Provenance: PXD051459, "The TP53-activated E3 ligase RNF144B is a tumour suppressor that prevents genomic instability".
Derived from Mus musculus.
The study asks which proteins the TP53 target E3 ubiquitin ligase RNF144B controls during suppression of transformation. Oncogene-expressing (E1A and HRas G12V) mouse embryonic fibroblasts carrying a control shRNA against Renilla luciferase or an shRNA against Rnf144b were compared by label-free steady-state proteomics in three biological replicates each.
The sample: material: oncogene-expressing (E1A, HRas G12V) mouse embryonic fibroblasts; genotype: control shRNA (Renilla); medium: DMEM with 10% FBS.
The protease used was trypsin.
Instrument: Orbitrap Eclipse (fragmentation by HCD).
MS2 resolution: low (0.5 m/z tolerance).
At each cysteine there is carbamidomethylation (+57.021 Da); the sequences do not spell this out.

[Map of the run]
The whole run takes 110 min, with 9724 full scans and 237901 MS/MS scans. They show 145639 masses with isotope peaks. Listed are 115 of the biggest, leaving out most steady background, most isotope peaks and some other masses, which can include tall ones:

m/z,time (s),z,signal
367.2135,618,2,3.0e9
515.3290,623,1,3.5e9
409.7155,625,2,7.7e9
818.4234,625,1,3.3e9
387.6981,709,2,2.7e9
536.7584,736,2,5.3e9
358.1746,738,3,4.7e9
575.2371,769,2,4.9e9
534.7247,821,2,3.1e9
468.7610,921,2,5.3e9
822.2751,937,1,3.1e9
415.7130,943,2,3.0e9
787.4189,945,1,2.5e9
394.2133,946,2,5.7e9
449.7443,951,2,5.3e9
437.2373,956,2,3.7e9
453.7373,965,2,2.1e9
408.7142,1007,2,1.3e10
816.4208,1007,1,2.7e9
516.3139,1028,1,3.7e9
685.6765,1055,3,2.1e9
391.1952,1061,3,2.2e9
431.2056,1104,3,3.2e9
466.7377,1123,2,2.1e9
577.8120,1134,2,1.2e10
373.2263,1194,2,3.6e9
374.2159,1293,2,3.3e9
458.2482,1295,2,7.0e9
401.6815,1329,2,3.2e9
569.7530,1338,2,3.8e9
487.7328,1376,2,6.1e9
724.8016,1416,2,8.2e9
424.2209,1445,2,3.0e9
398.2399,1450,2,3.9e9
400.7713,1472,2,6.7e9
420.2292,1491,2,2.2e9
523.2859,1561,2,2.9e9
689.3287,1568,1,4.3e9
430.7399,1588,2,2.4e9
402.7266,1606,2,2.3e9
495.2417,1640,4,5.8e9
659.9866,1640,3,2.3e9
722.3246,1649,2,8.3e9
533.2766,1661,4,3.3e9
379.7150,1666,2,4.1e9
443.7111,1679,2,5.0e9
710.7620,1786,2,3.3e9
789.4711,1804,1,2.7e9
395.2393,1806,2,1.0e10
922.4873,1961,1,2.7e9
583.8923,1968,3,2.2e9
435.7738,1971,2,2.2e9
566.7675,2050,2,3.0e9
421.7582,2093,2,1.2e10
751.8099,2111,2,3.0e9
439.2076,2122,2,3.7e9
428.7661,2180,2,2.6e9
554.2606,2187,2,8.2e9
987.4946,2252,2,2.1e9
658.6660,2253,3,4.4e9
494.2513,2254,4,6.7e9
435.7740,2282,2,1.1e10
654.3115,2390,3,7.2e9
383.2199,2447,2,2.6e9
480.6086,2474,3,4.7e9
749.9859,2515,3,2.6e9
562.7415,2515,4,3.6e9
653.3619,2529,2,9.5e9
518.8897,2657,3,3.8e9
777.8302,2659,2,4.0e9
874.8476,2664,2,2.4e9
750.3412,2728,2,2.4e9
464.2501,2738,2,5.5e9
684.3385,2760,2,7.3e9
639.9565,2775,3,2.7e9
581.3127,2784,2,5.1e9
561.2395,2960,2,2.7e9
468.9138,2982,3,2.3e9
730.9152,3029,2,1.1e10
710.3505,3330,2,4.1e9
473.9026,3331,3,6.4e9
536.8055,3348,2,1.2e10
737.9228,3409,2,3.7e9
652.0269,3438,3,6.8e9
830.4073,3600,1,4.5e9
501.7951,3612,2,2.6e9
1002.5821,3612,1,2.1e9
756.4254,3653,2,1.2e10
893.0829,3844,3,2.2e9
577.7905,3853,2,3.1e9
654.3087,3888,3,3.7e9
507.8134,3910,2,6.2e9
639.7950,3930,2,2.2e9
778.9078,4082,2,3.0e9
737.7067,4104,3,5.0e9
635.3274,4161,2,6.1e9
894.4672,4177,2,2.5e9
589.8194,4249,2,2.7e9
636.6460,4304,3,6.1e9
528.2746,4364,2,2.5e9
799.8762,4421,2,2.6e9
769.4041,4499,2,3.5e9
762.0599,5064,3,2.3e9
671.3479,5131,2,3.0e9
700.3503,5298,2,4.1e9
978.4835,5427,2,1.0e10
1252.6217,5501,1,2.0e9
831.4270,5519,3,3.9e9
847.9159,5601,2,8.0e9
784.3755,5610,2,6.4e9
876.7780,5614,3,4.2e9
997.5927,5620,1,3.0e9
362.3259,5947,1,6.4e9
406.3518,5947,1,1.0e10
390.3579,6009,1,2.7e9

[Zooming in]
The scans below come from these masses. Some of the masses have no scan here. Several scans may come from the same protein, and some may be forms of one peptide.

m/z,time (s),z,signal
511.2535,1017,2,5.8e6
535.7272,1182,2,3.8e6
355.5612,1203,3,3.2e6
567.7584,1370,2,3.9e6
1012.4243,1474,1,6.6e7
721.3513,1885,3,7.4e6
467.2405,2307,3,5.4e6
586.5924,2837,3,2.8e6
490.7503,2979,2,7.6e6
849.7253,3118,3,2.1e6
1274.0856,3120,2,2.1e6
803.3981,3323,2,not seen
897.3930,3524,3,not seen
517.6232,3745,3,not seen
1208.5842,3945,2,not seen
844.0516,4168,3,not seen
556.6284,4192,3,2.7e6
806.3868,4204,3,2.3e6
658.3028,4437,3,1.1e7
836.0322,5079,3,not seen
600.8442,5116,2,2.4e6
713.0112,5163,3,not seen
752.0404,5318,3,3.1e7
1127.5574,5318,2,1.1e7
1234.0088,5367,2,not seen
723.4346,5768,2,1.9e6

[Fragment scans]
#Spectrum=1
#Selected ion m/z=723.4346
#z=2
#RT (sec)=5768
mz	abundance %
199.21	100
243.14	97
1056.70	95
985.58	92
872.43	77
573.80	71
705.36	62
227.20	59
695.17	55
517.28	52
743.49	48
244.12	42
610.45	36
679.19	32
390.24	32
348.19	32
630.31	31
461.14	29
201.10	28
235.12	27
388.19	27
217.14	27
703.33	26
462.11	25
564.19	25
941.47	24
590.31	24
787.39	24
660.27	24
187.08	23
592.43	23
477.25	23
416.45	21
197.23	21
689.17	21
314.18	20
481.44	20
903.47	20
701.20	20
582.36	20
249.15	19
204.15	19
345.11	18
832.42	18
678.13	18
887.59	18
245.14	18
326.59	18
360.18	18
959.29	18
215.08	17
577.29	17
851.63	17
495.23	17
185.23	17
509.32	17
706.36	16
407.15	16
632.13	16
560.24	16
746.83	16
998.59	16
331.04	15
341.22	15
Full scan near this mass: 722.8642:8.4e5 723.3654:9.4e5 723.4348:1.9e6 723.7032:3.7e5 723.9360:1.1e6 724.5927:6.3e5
Possible sequences:
  LLYALEIIEALGK (confidence 0.99)
Annotated peaks: 204.15 -> y2, 388.19 -> y4, 517.28 -> y5, 630.31 -> y6, 743.49 -> y7, 872.43 -> y8, 985.58 -> y9, 1056.70 -> y10, 610.45 -> y11^2+, 227.20 -> b2, 390.24 -> b3, 461.14 -> b4, 703.33 -> b6, 187.08 -> y2-NH3, 199.21 -> a2

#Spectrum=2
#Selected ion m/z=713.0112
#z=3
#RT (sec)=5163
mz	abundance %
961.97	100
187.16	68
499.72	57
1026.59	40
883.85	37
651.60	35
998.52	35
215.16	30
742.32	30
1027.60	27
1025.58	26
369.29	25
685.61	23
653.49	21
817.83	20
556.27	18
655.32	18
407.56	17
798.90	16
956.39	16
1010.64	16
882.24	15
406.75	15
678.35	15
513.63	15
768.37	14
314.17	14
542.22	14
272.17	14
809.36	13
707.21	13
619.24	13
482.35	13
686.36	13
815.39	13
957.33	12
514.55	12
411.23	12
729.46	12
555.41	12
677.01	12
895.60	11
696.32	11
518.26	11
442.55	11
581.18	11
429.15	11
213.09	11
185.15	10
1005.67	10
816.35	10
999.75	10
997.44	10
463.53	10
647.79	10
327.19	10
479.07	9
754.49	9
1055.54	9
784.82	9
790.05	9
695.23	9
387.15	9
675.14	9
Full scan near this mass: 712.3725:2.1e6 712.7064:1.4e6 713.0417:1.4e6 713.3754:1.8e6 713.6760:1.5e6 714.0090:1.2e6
Possible sequences:
  EGDVLDPASLDTLSTTDFAAV (confidence 0.30)
Annotated peaks: 1025.58 -> y10, 187.16 -> b2, 997.44 -> b10, 499.72 -> b10^2+, 1010.64 -> b20^2+

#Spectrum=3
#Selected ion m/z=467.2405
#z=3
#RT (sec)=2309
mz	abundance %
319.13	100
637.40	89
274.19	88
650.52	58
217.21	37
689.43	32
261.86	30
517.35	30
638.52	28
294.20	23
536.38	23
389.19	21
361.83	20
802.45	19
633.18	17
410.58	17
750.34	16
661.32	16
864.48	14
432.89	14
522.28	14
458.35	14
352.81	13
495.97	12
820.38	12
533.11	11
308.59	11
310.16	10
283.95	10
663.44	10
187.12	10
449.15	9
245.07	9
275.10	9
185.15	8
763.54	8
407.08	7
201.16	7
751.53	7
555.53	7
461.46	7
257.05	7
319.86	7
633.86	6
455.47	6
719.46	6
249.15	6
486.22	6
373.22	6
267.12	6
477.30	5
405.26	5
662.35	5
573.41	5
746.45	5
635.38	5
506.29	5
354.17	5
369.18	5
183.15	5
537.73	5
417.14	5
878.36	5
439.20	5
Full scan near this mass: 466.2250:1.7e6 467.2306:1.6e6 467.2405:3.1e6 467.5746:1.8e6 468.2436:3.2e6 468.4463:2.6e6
Possible sequences:
  RHLDDINFDVR (confidence 0.99)
Annotated peaks: 274.19 -> y2, 389.19 -> y3, 536.38 -> y4, 650.52 -> y5, 763.54 -> y6, 294.20 -> b2, 522.28 -> b4, 261.86 -> b4^2+, 637.40 -> b5, 319.13 -> b5^2+, 750.34 -> b6, 864.48 -> b7, 432.89 -> b7^2+, 506.29 -> b8^2+, 746.45 -> y6-NH3, 310.16 -> b5-H2O^2+, 638.52 -> b5 iso1, 751.53 -> b6 iso1

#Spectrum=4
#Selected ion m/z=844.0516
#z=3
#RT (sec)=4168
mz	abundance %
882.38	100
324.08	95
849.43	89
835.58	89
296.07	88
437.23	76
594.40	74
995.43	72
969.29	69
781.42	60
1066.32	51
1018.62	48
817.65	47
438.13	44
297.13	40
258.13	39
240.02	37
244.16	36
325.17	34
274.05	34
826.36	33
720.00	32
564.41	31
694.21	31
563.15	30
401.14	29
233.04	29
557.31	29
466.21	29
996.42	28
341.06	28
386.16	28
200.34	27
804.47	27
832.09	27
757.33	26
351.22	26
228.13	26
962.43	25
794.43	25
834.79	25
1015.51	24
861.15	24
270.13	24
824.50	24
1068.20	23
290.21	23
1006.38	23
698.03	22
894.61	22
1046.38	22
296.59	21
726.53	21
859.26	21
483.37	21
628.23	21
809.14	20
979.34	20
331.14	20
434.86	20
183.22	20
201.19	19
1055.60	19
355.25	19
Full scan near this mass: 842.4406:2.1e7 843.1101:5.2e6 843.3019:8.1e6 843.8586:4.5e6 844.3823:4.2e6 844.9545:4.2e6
Possible sequences:
  [Gln->pyro-Glu]-QPEQQPAVCEAEGQLTSTSETTR (confidence 0.90)
Annotated peaks: 694.21 -> y6, 781.42 -> y7, 882.38 -> y8, 995.43 -> y9, 835.58 -> y15^2+, 466.21 -> b4, 594.40 -> b5, 969.29 -> y18^2+ or b18^2+, 996.42 -> y9 iso1

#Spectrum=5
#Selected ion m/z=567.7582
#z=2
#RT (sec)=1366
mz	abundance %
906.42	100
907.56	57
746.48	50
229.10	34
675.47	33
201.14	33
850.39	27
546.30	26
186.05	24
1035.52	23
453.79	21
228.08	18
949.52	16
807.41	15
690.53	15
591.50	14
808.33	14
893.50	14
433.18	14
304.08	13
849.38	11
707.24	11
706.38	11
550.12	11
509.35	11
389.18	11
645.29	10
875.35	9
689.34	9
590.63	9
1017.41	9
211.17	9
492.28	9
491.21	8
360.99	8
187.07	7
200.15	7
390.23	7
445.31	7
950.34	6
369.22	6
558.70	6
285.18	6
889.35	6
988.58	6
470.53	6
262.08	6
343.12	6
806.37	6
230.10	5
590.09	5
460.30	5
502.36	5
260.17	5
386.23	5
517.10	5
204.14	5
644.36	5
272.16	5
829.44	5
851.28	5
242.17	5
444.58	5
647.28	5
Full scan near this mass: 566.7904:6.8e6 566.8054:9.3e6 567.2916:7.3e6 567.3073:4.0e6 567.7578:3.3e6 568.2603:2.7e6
Possible sequences:
  VECAEIEER (confidence 0.99)
Annotated peaks: 304.08 -> y2, 433.18 -> y3, 546.30 -> y4, 675.47 -> y5, 746.48 -> y6, 906.42 -> y7, 453.79 -> y7^2+, 1035.52 -> y8, 229.10 -> b2, 389.18 -> b3, 460.30 -> b4, 889.35 -> y7-NH3, 1017.41 -> y8-H2O, 509.35 -> y8-H2O^2+, 211.17 -> b2-H2O, 201.14 -> a2, 907.56 -> y7 iso1

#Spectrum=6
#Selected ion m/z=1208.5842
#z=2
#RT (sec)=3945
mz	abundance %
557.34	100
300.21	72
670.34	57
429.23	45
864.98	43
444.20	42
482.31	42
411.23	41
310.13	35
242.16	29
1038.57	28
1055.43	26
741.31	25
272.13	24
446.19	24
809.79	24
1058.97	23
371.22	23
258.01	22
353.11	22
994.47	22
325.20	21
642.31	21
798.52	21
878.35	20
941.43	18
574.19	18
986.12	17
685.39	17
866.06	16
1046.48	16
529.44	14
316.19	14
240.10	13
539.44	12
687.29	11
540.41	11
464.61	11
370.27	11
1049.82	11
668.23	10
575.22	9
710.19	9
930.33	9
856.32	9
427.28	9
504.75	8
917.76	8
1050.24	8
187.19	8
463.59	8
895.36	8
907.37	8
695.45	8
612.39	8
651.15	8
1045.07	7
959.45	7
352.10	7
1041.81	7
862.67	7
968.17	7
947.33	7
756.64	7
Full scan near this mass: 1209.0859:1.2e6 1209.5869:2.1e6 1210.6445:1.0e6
Possible sequences:
  IWEQIQPDLHTNAECVATYK (confidence 0.99)
Annotated peaks: 310.13 -> y2, 411.23 -> y3, 482.31 -> y4, 741.31 -> y6, 941.43 -> y8, 1055.43 -> y9, 1058.97 -> y18^2+, 300.21 -> b2, 429.23 -> b3, 557.34 -> b4, 670.34 -> b5, 798.52 -> b6, 895.36 -> b7, 968.17 -> b16^2+, 864.98 -> y15-H2O^2+, 878.35 -> b7-NH3, 272.13 -> a2, 642.31 -> a5, 994.47 -> y17^2+ or b17-H2O^2+

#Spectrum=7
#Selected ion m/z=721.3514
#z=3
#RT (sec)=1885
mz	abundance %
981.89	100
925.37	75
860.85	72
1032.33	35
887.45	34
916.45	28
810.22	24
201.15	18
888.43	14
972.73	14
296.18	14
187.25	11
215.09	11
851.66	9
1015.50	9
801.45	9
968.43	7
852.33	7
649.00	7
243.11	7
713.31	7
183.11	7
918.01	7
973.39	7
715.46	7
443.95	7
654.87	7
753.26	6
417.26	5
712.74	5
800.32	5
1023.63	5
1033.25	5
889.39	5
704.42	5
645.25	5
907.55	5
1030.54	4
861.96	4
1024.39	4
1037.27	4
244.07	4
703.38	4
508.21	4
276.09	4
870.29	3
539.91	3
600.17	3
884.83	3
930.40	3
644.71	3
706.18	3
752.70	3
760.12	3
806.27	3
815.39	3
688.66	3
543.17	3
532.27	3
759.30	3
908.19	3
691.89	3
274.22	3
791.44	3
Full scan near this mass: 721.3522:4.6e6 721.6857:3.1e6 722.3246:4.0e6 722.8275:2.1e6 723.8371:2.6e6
Possible sequences:
  VTLETNTDCLKPEEDRNK (confidence 0.99)
Annotated peaks: 417.26 -> y3, 532.27 -> y4, 887.45 -> y7, 1015.50 -> y8, 810.22 -> y13^2+, 860.85 -> y14^2+, 925.37 -> y15^2+, 981.89 -> y16^2+, 1032.33 -> y17^2+, 201.15 -> b2, 759.30 -> b7, 851.66 -> y14-H2O^2+, 972.73 -> y16-H2O^2+, 183.11 -> b2-H2O, 296.18 -> b3-H2O, 888.43 -> y7 iso1

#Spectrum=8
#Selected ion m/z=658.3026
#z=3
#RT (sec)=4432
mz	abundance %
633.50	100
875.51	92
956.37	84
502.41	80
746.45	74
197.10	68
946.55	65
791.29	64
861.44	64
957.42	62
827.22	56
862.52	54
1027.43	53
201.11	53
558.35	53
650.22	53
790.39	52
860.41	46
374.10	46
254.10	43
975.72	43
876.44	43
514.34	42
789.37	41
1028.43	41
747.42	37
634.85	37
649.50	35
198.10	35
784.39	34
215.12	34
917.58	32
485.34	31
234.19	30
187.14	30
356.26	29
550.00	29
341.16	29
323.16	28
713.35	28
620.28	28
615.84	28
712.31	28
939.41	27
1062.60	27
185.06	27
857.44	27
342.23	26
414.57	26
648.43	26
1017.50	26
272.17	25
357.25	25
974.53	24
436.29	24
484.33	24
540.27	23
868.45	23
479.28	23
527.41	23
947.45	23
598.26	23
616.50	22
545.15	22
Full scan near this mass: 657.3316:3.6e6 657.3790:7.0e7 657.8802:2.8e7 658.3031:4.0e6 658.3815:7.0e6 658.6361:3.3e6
Possible sequences:
  NPGVGN[Deamidated]GDDEAAELMQQVK (confidence 0.75)
  N[Deamidated]PGVGNGDDEAAELMQQVK (confidence 0.20)
The doubt is over which residue is modified.
Annotated peaks (top candidate): 502.41 -> y4, 633.50 -> y5, 746.45 -> y6, 875.51 -> y7, 946.55 -> y8, 1017.50 -> y9, 540.27 -> b6, 712.31 -> b8, 414.57 -> b9^2+, 956.37 -> b10, 1027.43 -> b11, 514.34 -> b11^2+, 550.00 -> b12^2+, 356.26 -> y3-H2O, 484.33 -> y4-H2O, 857.44 -> y7-H2O, 939.41 -> b10-NH3, 747.42 -> y6 iso1, 876.44 -> y7 iso1, 947.45 -> y8 iso1, 957.42 -> b10 iso1, 1028.43 -> b11 iso1

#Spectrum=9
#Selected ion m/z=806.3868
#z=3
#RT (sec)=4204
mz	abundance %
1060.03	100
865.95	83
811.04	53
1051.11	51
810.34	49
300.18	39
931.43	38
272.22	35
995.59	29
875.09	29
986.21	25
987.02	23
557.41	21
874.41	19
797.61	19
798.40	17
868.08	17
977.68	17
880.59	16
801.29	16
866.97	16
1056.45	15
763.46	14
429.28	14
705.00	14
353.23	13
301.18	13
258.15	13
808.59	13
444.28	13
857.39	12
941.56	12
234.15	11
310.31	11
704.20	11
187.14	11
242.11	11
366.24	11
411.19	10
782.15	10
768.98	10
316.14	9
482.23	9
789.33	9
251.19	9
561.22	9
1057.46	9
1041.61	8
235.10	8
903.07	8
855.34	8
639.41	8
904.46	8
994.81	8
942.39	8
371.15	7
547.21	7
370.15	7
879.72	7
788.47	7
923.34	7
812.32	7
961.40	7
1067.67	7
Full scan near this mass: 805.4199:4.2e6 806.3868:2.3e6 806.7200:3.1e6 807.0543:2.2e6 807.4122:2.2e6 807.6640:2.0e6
Compared with scan 6, this peptide measures about 0.98 Da heavier. Shared peaks include scan 6's b2, b3, b4, y2, y3, y4 and y8.
Possible sequences:
  IWEQIQPDLHTN[Deamidated]AECVATYK (confidence 0.95)
Annotated peaks: 310.31 -> y2, 411.19 -> y3, 482.23 -> y4, 371.15 -> y6^2+, 941.56 -> y8, 1056.45 -> y9, 704.20 -> y12^2+, 810.34 -> y14^2+, 874.41 -> y15^2+, 931.43 -> y16^2+, 768.98 -> y19^3+, 300.18 -> b2, 429.28 -> b3, 557.41 -> b4, 272.22 -> a2, 942.39 -> y8 iso1, 1057.46 -> y9 iso1

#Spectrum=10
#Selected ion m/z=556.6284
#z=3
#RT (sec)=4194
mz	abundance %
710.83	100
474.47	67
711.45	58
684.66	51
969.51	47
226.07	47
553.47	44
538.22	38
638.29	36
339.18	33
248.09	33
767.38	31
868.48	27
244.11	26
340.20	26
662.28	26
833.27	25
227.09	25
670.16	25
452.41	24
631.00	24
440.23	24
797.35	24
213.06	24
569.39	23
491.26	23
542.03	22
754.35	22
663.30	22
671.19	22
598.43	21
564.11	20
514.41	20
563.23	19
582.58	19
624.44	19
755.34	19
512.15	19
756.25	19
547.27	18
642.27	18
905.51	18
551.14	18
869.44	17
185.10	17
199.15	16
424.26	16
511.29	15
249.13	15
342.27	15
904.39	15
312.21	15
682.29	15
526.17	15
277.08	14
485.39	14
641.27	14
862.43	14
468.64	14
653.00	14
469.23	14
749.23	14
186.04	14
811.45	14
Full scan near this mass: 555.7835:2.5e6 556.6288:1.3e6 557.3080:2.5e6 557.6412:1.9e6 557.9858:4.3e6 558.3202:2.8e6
Possible sequences:
  SCPQIITALMLQHR (confidence 0.99)
Annotated peaks: 312.21 -> y2, 440.23 -> y3, 553.47 -> y4, 797.35 -> y6, 868.48 -> y7, 969.51 -> y8, 485.39 -> y8^2+, 542.03 -> y9^2+, 598.43 -> y10^2+, 662.28 -> y11^2+, 710.83 -> y12^2+, 474.47 -> y12^3+, 248.09 -> b2, 682.29 -> b6-NH3, 869.44 -> y7 iso1

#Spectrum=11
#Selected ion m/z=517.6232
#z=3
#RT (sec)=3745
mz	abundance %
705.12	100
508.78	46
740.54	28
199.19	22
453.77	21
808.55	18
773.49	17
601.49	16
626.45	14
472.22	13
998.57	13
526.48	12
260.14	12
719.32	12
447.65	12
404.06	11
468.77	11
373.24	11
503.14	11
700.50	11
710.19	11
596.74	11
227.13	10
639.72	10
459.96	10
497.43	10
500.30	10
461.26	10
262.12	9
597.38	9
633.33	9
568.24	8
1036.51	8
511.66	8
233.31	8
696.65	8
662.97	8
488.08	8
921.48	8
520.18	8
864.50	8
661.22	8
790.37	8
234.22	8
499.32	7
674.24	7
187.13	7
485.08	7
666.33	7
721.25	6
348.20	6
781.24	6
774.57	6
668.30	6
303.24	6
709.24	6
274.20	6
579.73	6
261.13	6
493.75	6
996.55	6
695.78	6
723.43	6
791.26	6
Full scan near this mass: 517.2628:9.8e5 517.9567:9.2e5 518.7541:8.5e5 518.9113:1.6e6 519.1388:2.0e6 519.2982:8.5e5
Possible sequences:
  AASEGHANIVEVLLK (confidence 0.99)
Annotated peaks: 260.14 -> y2, 373.24 -> y3, 187.13 -> y3^2+, 472.22 -> y4, 601.49 -> y5, 700.50 -> y6, 998.57 -> y9, 500.30 -> y9^2+, 568.24 -> y10^2+, 596.74 -> y11^2+, 705.12 -> y13^2+, 740.54 -> y14^2+, 721.25 -> b8-NH3, 511.66 -> prec-H2O^3+

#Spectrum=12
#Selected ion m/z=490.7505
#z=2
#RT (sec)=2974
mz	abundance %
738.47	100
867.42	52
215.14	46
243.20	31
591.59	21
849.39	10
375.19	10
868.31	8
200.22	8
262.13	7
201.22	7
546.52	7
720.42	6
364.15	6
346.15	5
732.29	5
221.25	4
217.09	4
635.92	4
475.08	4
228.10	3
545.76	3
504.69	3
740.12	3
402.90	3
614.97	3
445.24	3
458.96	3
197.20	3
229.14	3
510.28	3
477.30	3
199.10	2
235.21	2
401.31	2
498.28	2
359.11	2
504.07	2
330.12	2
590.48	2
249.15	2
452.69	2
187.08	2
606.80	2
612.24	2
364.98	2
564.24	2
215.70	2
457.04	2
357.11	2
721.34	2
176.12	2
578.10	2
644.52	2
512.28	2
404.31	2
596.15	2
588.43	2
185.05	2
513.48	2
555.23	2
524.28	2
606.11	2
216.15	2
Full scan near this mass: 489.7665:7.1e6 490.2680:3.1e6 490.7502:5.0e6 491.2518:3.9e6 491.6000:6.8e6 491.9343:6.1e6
Possible sequences:
  IEFSELDK (confidence 0.99)
Annotated peaks: 262.13 -> y2, 375.19 -> y3, 591.59 -> y5, 738.47 -> y6, 867.42 -> y7, 243.20 -> b2, 477.30 -> b4, 720.42 -> y6-H2O, 849.39 -> y7-H2O, 215.14 -> a2, 868.31 -> y7 iso1

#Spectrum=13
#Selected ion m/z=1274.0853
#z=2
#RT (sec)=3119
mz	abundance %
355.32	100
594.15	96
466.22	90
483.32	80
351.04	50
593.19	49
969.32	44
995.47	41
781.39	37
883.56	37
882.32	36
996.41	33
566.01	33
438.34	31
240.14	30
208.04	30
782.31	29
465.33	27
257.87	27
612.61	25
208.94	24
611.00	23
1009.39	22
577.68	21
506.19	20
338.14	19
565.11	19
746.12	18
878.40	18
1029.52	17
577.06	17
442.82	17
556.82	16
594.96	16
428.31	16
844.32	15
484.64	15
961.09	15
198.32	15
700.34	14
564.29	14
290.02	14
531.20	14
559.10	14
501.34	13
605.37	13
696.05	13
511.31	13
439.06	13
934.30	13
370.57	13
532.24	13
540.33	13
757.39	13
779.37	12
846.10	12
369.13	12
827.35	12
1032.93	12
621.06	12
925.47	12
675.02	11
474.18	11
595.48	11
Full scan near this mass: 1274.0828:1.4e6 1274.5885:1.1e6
Compared with scan 4, the neutral mass is about 17.02 Da heavier. Shared peaks include that scan's y7, y8 and y9. Shifted by that mass: that scan's b4 to 483.32.
Possible sequences:
  QPEQQPAVCEAEGQLTSTSETTR (confidence 0.90)
Annotated peaks: 506.19 -> y4, 593.19 -> y5, 781.39 -> y7, 882.32 -> y8, 995.47 -> y9, 969.32 -> y18^2+, 1032.93 -> y19^2+, 355.32 -> b3, 483.32 -> b4, 779.37 -> b7, 878.40 -> b8, 208.04 -> b2-H2O, 338.14 -> b3-NH3, 466.22 -> b4-NH3, 594.15 -> b5-NH3, 594.96 -> b5-NH3 iso1, 996.41 -> y9 iso1

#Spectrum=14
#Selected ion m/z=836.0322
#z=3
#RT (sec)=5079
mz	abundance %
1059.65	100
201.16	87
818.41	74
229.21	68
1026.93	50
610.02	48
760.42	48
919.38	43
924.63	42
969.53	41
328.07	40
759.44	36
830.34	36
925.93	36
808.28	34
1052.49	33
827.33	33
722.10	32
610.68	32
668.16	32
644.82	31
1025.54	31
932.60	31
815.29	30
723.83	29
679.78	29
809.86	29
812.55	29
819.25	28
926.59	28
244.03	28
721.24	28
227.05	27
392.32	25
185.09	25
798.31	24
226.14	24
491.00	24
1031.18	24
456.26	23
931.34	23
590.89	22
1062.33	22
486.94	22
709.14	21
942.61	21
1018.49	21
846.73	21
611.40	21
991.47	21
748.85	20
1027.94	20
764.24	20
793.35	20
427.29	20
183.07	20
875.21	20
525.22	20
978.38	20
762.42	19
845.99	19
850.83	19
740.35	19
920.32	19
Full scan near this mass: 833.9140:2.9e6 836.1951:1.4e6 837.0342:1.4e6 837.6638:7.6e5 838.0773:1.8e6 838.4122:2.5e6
Possible sequences:
  DLVQLTHCHDPEMDFFENMK (confidence 0.98)
Annotated peaks: 392.32 -> y3, 668.16 -> y5, 815.29 -> y6, 969.53 -> y15^2+, 229.21 -> b2, 328.07 -> b3, 456.26 -> b4, 610.02 -> b10^2+, 846.73 -> b14^2+, 798.31 -> y6-NH3, 201.16 -> a2, 830.34 -> prec-H2O^3+

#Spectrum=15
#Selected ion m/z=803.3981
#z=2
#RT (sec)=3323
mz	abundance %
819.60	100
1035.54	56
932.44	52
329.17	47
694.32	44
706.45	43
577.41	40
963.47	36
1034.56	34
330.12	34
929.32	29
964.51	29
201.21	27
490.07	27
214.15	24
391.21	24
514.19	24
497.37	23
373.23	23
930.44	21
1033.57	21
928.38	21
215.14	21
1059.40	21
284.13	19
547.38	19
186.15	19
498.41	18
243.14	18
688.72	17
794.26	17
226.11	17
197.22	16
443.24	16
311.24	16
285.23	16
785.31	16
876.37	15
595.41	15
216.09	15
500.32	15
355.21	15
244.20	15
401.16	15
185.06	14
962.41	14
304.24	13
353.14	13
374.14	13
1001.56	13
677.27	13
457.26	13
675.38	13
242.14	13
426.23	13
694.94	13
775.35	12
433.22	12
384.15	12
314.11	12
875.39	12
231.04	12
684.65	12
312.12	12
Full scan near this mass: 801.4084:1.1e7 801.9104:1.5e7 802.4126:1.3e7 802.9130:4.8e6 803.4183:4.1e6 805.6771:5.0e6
Possible sequences:
  LSQNACILESVSER (confidence 0.99)
Annotated peaks: 304.24 -> y2, 391.21 -> y3, 577.41 -> y5, 706.45 -> y6, 819.60 -> y7, 932.44 -> y8, 201.21 -> b2, 329.17 -> b3, 443.24 -> b4, 514.19 -> b5, 373.23 -> y3-H2O, 311.24 -> b3-H2O, 426.23 -> b4-NH3, 497.37 -> b5-NH3, 794.26 -> prec-H2O^2+

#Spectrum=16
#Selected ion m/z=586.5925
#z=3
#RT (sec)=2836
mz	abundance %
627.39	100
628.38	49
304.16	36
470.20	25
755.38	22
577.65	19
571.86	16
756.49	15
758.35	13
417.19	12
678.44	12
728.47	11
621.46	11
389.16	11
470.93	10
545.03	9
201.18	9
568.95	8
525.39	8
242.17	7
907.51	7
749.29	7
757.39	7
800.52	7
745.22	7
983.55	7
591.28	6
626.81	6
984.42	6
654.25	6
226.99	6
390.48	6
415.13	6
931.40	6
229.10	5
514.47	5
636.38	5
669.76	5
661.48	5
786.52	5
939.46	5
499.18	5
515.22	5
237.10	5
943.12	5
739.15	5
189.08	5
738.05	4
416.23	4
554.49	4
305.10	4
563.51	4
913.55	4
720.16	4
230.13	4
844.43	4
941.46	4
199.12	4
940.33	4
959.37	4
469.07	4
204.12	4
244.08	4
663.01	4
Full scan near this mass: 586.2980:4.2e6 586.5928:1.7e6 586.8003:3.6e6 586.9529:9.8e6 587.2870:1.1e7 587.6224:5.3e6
Possible sequences:
  EDGTNVNNWHWTER (confidence 0.99)
Annotated peaks: 304.16 -> y2, 591.28 -> y4, 728.47 -> y5, 571.86 -> y8^2+, 621.46 -> y9^2+, 678.44 -> y10^2+, 844.43 -> b8

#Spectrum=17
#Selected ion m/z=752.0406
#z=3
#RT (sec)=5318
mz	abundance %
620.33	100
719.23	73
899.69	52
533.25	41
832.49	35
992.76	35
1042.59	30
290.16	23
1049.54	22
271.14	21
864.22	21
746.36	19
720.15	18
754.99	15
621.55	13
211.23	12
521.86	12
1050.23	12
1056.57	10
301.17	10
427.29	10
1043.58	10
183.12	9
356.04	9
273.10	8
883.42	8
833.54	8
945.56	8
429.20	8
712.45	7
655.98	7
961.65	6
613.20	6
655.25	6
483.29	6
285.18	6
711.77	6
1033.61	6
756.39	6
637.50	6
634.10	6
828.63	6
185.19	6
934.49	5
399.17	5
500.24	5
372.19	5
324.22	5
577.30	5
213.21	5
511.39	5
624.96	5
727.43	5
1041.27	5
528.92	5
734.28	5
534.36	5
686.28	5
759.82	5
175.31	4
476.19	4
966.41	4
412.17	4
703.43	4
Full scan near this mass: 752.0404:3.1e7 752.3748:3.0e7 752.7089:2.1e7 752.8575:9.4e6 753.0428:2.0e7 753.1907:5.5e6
Possible sequences:
  GVNWAAFHPTMPLIVSGADDR (confidence 0.99)
Annotated peaks: 290.16 -> y2, 476.19 -> y4, 533.25 -> y5, 620.33 -> y6, 719.23 -> y7, 832.49 -> y8, 945.56 -> y9, 1042.59 -> y10, 521.86 -> y10^2+, 686.28 -> y13^2+, 754.99 -> y14^2+, 828.63 -> y15^2+, 864.22 -> y16^2+, 899.69 -> y17^2+, 992.76 -> y18^2+, 1049.54 -> y19^2+, 271.14 -> b3, 746.36 -> b7, 883.42 -> b8, 655.25 -> b12^2+, 273.10 -> y2-NH3, 429.20 -> a4, 500.24 -> a5, 534.36 -> y5 iso1, 720.15 -> y7 iso1, 833.54 -> y8 iso1, 1043.58 -> y10 iso1

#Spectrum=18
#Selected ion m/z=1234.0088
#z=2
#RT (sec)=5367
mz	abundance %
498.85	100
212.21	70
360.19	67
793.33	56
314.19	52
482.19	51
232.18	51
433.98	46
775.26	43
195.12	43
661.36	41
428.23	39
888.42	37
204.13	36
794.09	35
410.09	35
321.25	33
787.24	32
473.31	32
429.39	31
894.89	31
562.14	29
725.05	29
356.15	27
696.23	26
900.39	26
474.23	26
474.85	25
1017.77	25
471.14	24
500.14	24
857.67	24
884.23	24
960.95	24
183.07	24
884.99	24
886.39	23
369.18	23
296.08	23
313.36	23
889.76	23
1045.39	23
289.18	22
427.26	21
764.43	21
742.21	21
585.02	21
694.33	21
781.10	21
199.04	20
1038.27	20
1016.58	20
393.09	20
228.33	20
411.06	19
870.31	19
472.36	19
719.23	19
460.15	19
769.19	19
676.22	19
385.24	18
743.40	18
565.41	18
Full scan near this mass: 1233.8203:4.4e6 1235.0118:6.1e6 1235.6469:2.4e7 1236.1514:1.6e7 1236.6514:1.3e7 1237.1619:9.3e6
Possible sequences:
  NPTDACQLNYDMHNPFDICAA (confidence 0.99)
Annotated peaks: 321.25 -> y3, 433.98 -> y4, 696.23 -> y6, 793.33 -> y7, 212.21 -> b2, 313.36 -> b3, 428.23 -> b4, 787.24 -> b7, 900.39 -> b8, 195.12 -> b2-NH3, 296.08 -> b3-NH3, 410.09 -> b4-H2O, 482.19 -> b5-NH3, 769.19 -> b7-H2O, 471.14 -> a5

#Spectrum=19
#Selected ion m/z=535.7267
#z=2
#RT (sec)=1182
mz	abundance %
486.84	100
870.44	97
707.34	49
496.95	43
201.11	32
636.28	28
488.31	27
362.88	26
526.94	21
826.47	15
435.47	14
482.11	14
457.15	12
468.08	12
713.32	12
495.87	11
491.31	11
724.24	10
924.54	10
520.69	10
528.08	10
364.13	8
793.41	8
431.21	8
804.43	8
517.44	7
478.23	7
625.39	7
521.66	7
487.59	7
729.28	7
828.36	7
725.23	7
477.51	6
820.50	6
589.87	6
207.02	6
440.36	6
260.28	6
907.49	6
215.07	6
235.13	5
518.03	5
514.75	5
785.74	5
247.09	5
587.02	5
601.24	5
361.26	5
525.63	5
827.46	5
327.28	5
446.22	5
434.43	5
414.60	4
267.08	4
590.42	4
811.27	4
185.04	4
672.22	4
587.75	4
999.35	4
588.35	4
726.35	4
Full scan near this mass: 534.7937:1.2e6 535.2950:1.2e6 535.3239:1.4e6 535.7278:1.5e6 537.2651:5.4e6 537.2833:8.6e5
Possible sequences:
  AEYADCVDK (confidence 0.99)
Annotated peaks: 361.26 -> y3, 636.28 -> y5, 707.34 -> y6, 870.44 -> y7, 999.35 -> y8, 201.11 -> b2, 491.31 -> y8-H2O^2+, 526.94 -> prec-H2O^2+

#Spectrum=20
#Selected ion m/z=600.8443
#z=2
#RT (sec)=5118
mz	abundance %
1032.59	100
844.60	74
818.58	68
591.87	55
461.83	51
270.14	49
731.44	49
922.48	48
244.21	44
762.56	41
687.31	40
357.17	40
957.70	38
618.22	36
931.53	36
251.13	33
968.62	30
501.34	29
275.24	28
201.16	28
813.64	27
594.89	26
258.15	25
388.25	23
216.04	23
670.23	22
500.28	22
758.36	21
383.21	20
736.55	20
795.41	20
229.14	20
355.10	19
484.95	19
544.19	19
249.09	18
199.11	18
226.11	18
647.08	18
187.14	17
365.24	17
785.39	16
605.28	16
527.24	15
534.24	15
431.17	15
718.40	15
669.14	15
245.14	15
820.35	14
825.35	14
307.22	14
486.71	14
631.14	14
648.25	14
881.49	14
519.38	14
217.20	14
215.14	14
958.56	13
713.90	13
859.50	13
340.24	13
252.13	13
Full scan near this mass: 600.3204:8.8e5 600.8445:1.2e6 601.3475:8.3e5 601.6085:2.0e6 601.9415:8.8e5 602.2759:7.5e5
Possible sequences:
  PATLMWLIQK (confidence 0.99)
Annotated peaks: 275.24 -> y2, 388.25 -> y3, 501.34 -> y4, 687.31 -> y5, 818.58 -> y6, 931.53 -> y7, 1032.59 -> y8, 270.14 -> b3, 383.21 -> b4, 258.15 -> y2-NH3, 365.24 -> b4-H2O, 795.41 -> b7-H2O, 785.39 -> a7, 591.87 -> prec-H2O^2+

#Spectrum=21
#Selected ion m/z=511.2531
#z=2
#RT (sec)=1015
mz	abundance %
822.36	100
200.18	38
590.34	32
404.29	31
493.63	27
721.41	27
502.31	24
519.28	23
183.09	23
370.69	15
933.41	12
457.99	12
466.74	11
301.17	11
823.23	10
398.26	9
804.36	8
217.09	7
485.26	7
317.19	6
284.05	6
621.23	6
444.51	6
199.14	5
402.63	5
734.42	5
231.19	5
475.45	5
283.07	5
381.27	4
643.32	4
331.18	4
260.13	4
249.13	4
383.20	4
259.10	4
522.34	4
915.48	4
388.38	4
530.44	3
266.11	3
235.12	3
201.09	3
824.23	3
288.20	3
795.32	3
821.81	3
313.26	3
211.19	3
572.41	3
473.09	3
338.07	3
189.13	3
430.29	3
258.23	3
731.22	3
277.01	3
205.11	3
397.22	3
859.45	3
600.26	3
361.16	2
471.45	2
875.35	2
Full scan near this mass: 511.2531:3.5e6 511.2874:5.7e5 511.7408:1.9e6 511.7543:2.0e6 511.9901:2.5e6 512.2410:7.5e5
Possible sequences:
  AQTMAN[Deamidated]SGIK (confidence 0.99)
Annotated peaks: 317.19 -> y3, 404.29 -> y4, 519.28 -> y5, 590.34 -> y6, 721.41 -> y7, 822.36 -> y8, 200.18 -> b2, 301.17 -> b3, 875.35 -> b9, 572.41 -> y6-H2O, 804.36 -> y8-H2O, 933.41 -> y9-NH3, 466.74 -> y9-H2O^2+, 183.09 -> b2-NH3, 283.07 -> b3-H2O, 284.05 -> b3-NH3, 485.26 -> b5-H2O, 600.26 -> b6-H2O, 823.23 -> y8 iso1

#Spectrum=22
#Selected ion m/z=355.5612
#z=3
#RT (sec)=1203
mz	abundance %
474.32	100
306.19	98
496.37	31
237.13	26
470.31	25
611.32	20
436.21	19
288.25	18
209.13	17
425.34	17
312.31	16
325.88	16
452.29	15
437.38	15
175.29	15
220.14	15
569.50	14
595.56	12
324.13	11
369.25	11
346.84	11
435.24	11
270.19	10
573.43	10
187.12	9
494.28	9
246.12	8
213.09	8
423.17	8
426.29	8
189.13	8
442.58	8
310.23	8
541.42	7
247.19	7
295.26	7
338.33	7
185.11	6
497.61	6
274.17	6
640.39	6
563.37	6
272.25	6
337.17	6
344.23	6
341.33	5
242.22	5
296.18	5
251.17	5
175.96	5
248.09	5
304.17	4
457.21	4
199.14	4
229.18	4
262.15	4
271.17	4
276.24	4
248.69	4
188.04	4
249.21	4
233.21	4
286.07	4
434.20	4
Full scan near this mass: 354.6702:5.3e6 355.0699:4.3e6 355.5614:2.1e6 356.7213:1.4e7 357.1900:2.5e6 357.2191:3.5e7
Possible sequences:
  RLVTVALHR (confidence 0.99)
Annotated peaks: 175.29 -> y1, 312.31 -> y2, 425.34 -> y3, 496.37 -> y4, 595.56 -> y5, 270.19 -> b2, 369.25 -> b3, 470.31 -> b4, 569.50 -> b5, 640.39 -> b6, 341.33 -> a3

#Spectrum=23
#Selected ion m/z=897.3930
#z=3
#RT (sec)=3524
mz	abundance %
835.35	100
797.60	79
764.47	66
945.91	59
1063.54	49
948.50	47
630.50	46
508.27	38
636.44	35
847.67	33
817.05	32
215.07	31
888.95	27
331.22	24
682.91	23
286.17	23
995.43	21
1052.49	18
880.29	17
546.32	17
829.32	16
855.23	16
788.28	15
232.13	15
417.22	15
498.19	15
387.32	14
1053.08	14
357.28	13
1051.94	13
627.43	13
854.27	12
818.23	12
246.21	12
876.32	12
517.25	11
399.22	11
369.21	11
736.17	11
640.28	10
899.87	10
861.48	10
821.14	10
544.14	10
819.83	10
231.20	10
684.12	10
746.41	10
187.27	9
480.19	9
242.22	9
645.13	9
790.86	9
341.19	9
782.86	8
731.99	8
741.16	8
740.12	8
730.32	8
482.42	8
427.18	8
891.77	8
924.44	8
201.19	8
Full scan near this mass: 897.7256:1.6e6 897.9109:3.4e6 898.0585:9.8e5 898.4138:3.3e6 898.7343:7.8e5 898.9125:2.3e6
Possible sequences:
  SLPAEEGNSGKKDDGGGGSSCQDHSGR picked at isotope +1 (confidence 0.55)
Annotated peaks: 232.13 -> y2, 286.17 -> y5^2+, 517.25 -> y9^2+, 746.41 -> y15^2+, 201.19 -> b2, 369.21 -> b4, 498.19 -> b5, 627.43 -> b6, 480.19 -> b5-H2O, 924.44 -> b10-H2O, 1052.49 -> b11-H2O

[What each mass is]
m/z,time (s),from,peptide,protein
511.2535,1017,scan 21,AQTMAN[Deamidated]SGIK,Aimp1
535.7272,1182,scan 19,AEYADCVDK,Nup188
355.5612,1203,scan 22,RLVTVALHR,Mettl13
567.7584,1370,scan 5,VECAEIEER,Gabpb1
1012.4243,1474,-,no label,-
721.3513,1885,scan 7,VTLETNTDCLKPEEDRNK,Slk
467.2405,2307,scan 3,RHLDDINFDVR,Utp20
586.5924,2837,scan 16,EDGTNVNNWHWTER,Ahsa2
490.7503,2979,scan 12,IEFSELDK,Pmm1
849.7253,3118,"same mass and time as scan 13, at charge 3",QPEQQPAVCEAEGQLTSTSETTR,Slk
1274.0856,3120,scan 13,QPEQQPAVCEAEGQLTSTSETTR,Slk
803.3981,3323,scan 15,LSQNACILESVSER,Slk
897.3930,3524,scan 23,SLPAEEGNSGKKDDGGGGSSCQDHSGR picked at isotope +1 (uncertain),"Gpatch8, if the peptide is right"
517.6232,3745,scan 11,AASEGHANIVEVLLK,Gabpb1
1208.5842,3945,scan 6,IWEQIQPDLHTNAECVATYK,Aimp1
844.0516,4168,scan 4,[Gln->pyro-Glu]-QPEQQPAVCEAEGQLTSTSETTR,Slk
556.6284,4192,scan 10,SCPQIITALMLQHR,Urb2
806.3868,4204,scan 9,IWEQIQPDLHTN[Deamidated]AECVATYK,Aimp1
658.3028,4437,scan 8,NPGVGN[Deamidated]GDDEAAELMQQVK (site uncertain),Mapre1
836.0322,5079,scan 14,DLVQLTHCHDPEMDFFENMK,Utp20
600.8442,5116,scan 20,PATLMWLIQK,Utp20
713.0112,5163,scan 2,EGDVLDPASLDTLSTTDFAAV (only a guess),"Wdr44, if the peptide is right"
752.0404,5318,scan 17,GVNWAAFHPTMPLIVSGADDR,Copa
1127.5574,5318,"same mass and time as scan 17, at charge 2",GVNWAAFHPTMPLIVSGADDR,Copa
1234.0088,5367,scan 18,NPTDACQLNYDMHNPFDICAA,Copa
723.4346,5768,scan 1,LLYALEIIEALGK,Usp34

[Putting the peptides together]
- Scans 3, 14 and 20: 3 peptides of Small subunit processome component 20 homolog (Utp20, Q5XG71). These scans cover residues 1438-1448, 1559-1578 and 2619-2628 of its 2788 residues.
- Scans 4, 7, 13 and 15: 3 peptides of STE20-like serine/threonine-protein kinase (Slk, O54988). These scans cover residues 353-366, 454-471 and 606-628 of its 1233 residues.
- Scans 5 and 11: 2 peptides of GA-binding protein subunit beta-1 (Gabpb1, Q00420). These scans cover residues 78-92 and 327-335 of its 383 residues.
- Scans 6, 9 and 21: 2 peptides of Aminoacyl tRNA synthase complex-interacting multifunctional protein 1 (Aimp1, P31230). These scans cover residues 268-287 and 301-310 of its 310 residues.
- Scans 17 and 18: 2 peptides of Coatomer subunit alpha (Copa, Q8CIE6). These scans cover residues 207-227 and 1151-1171 of its 1224 residues.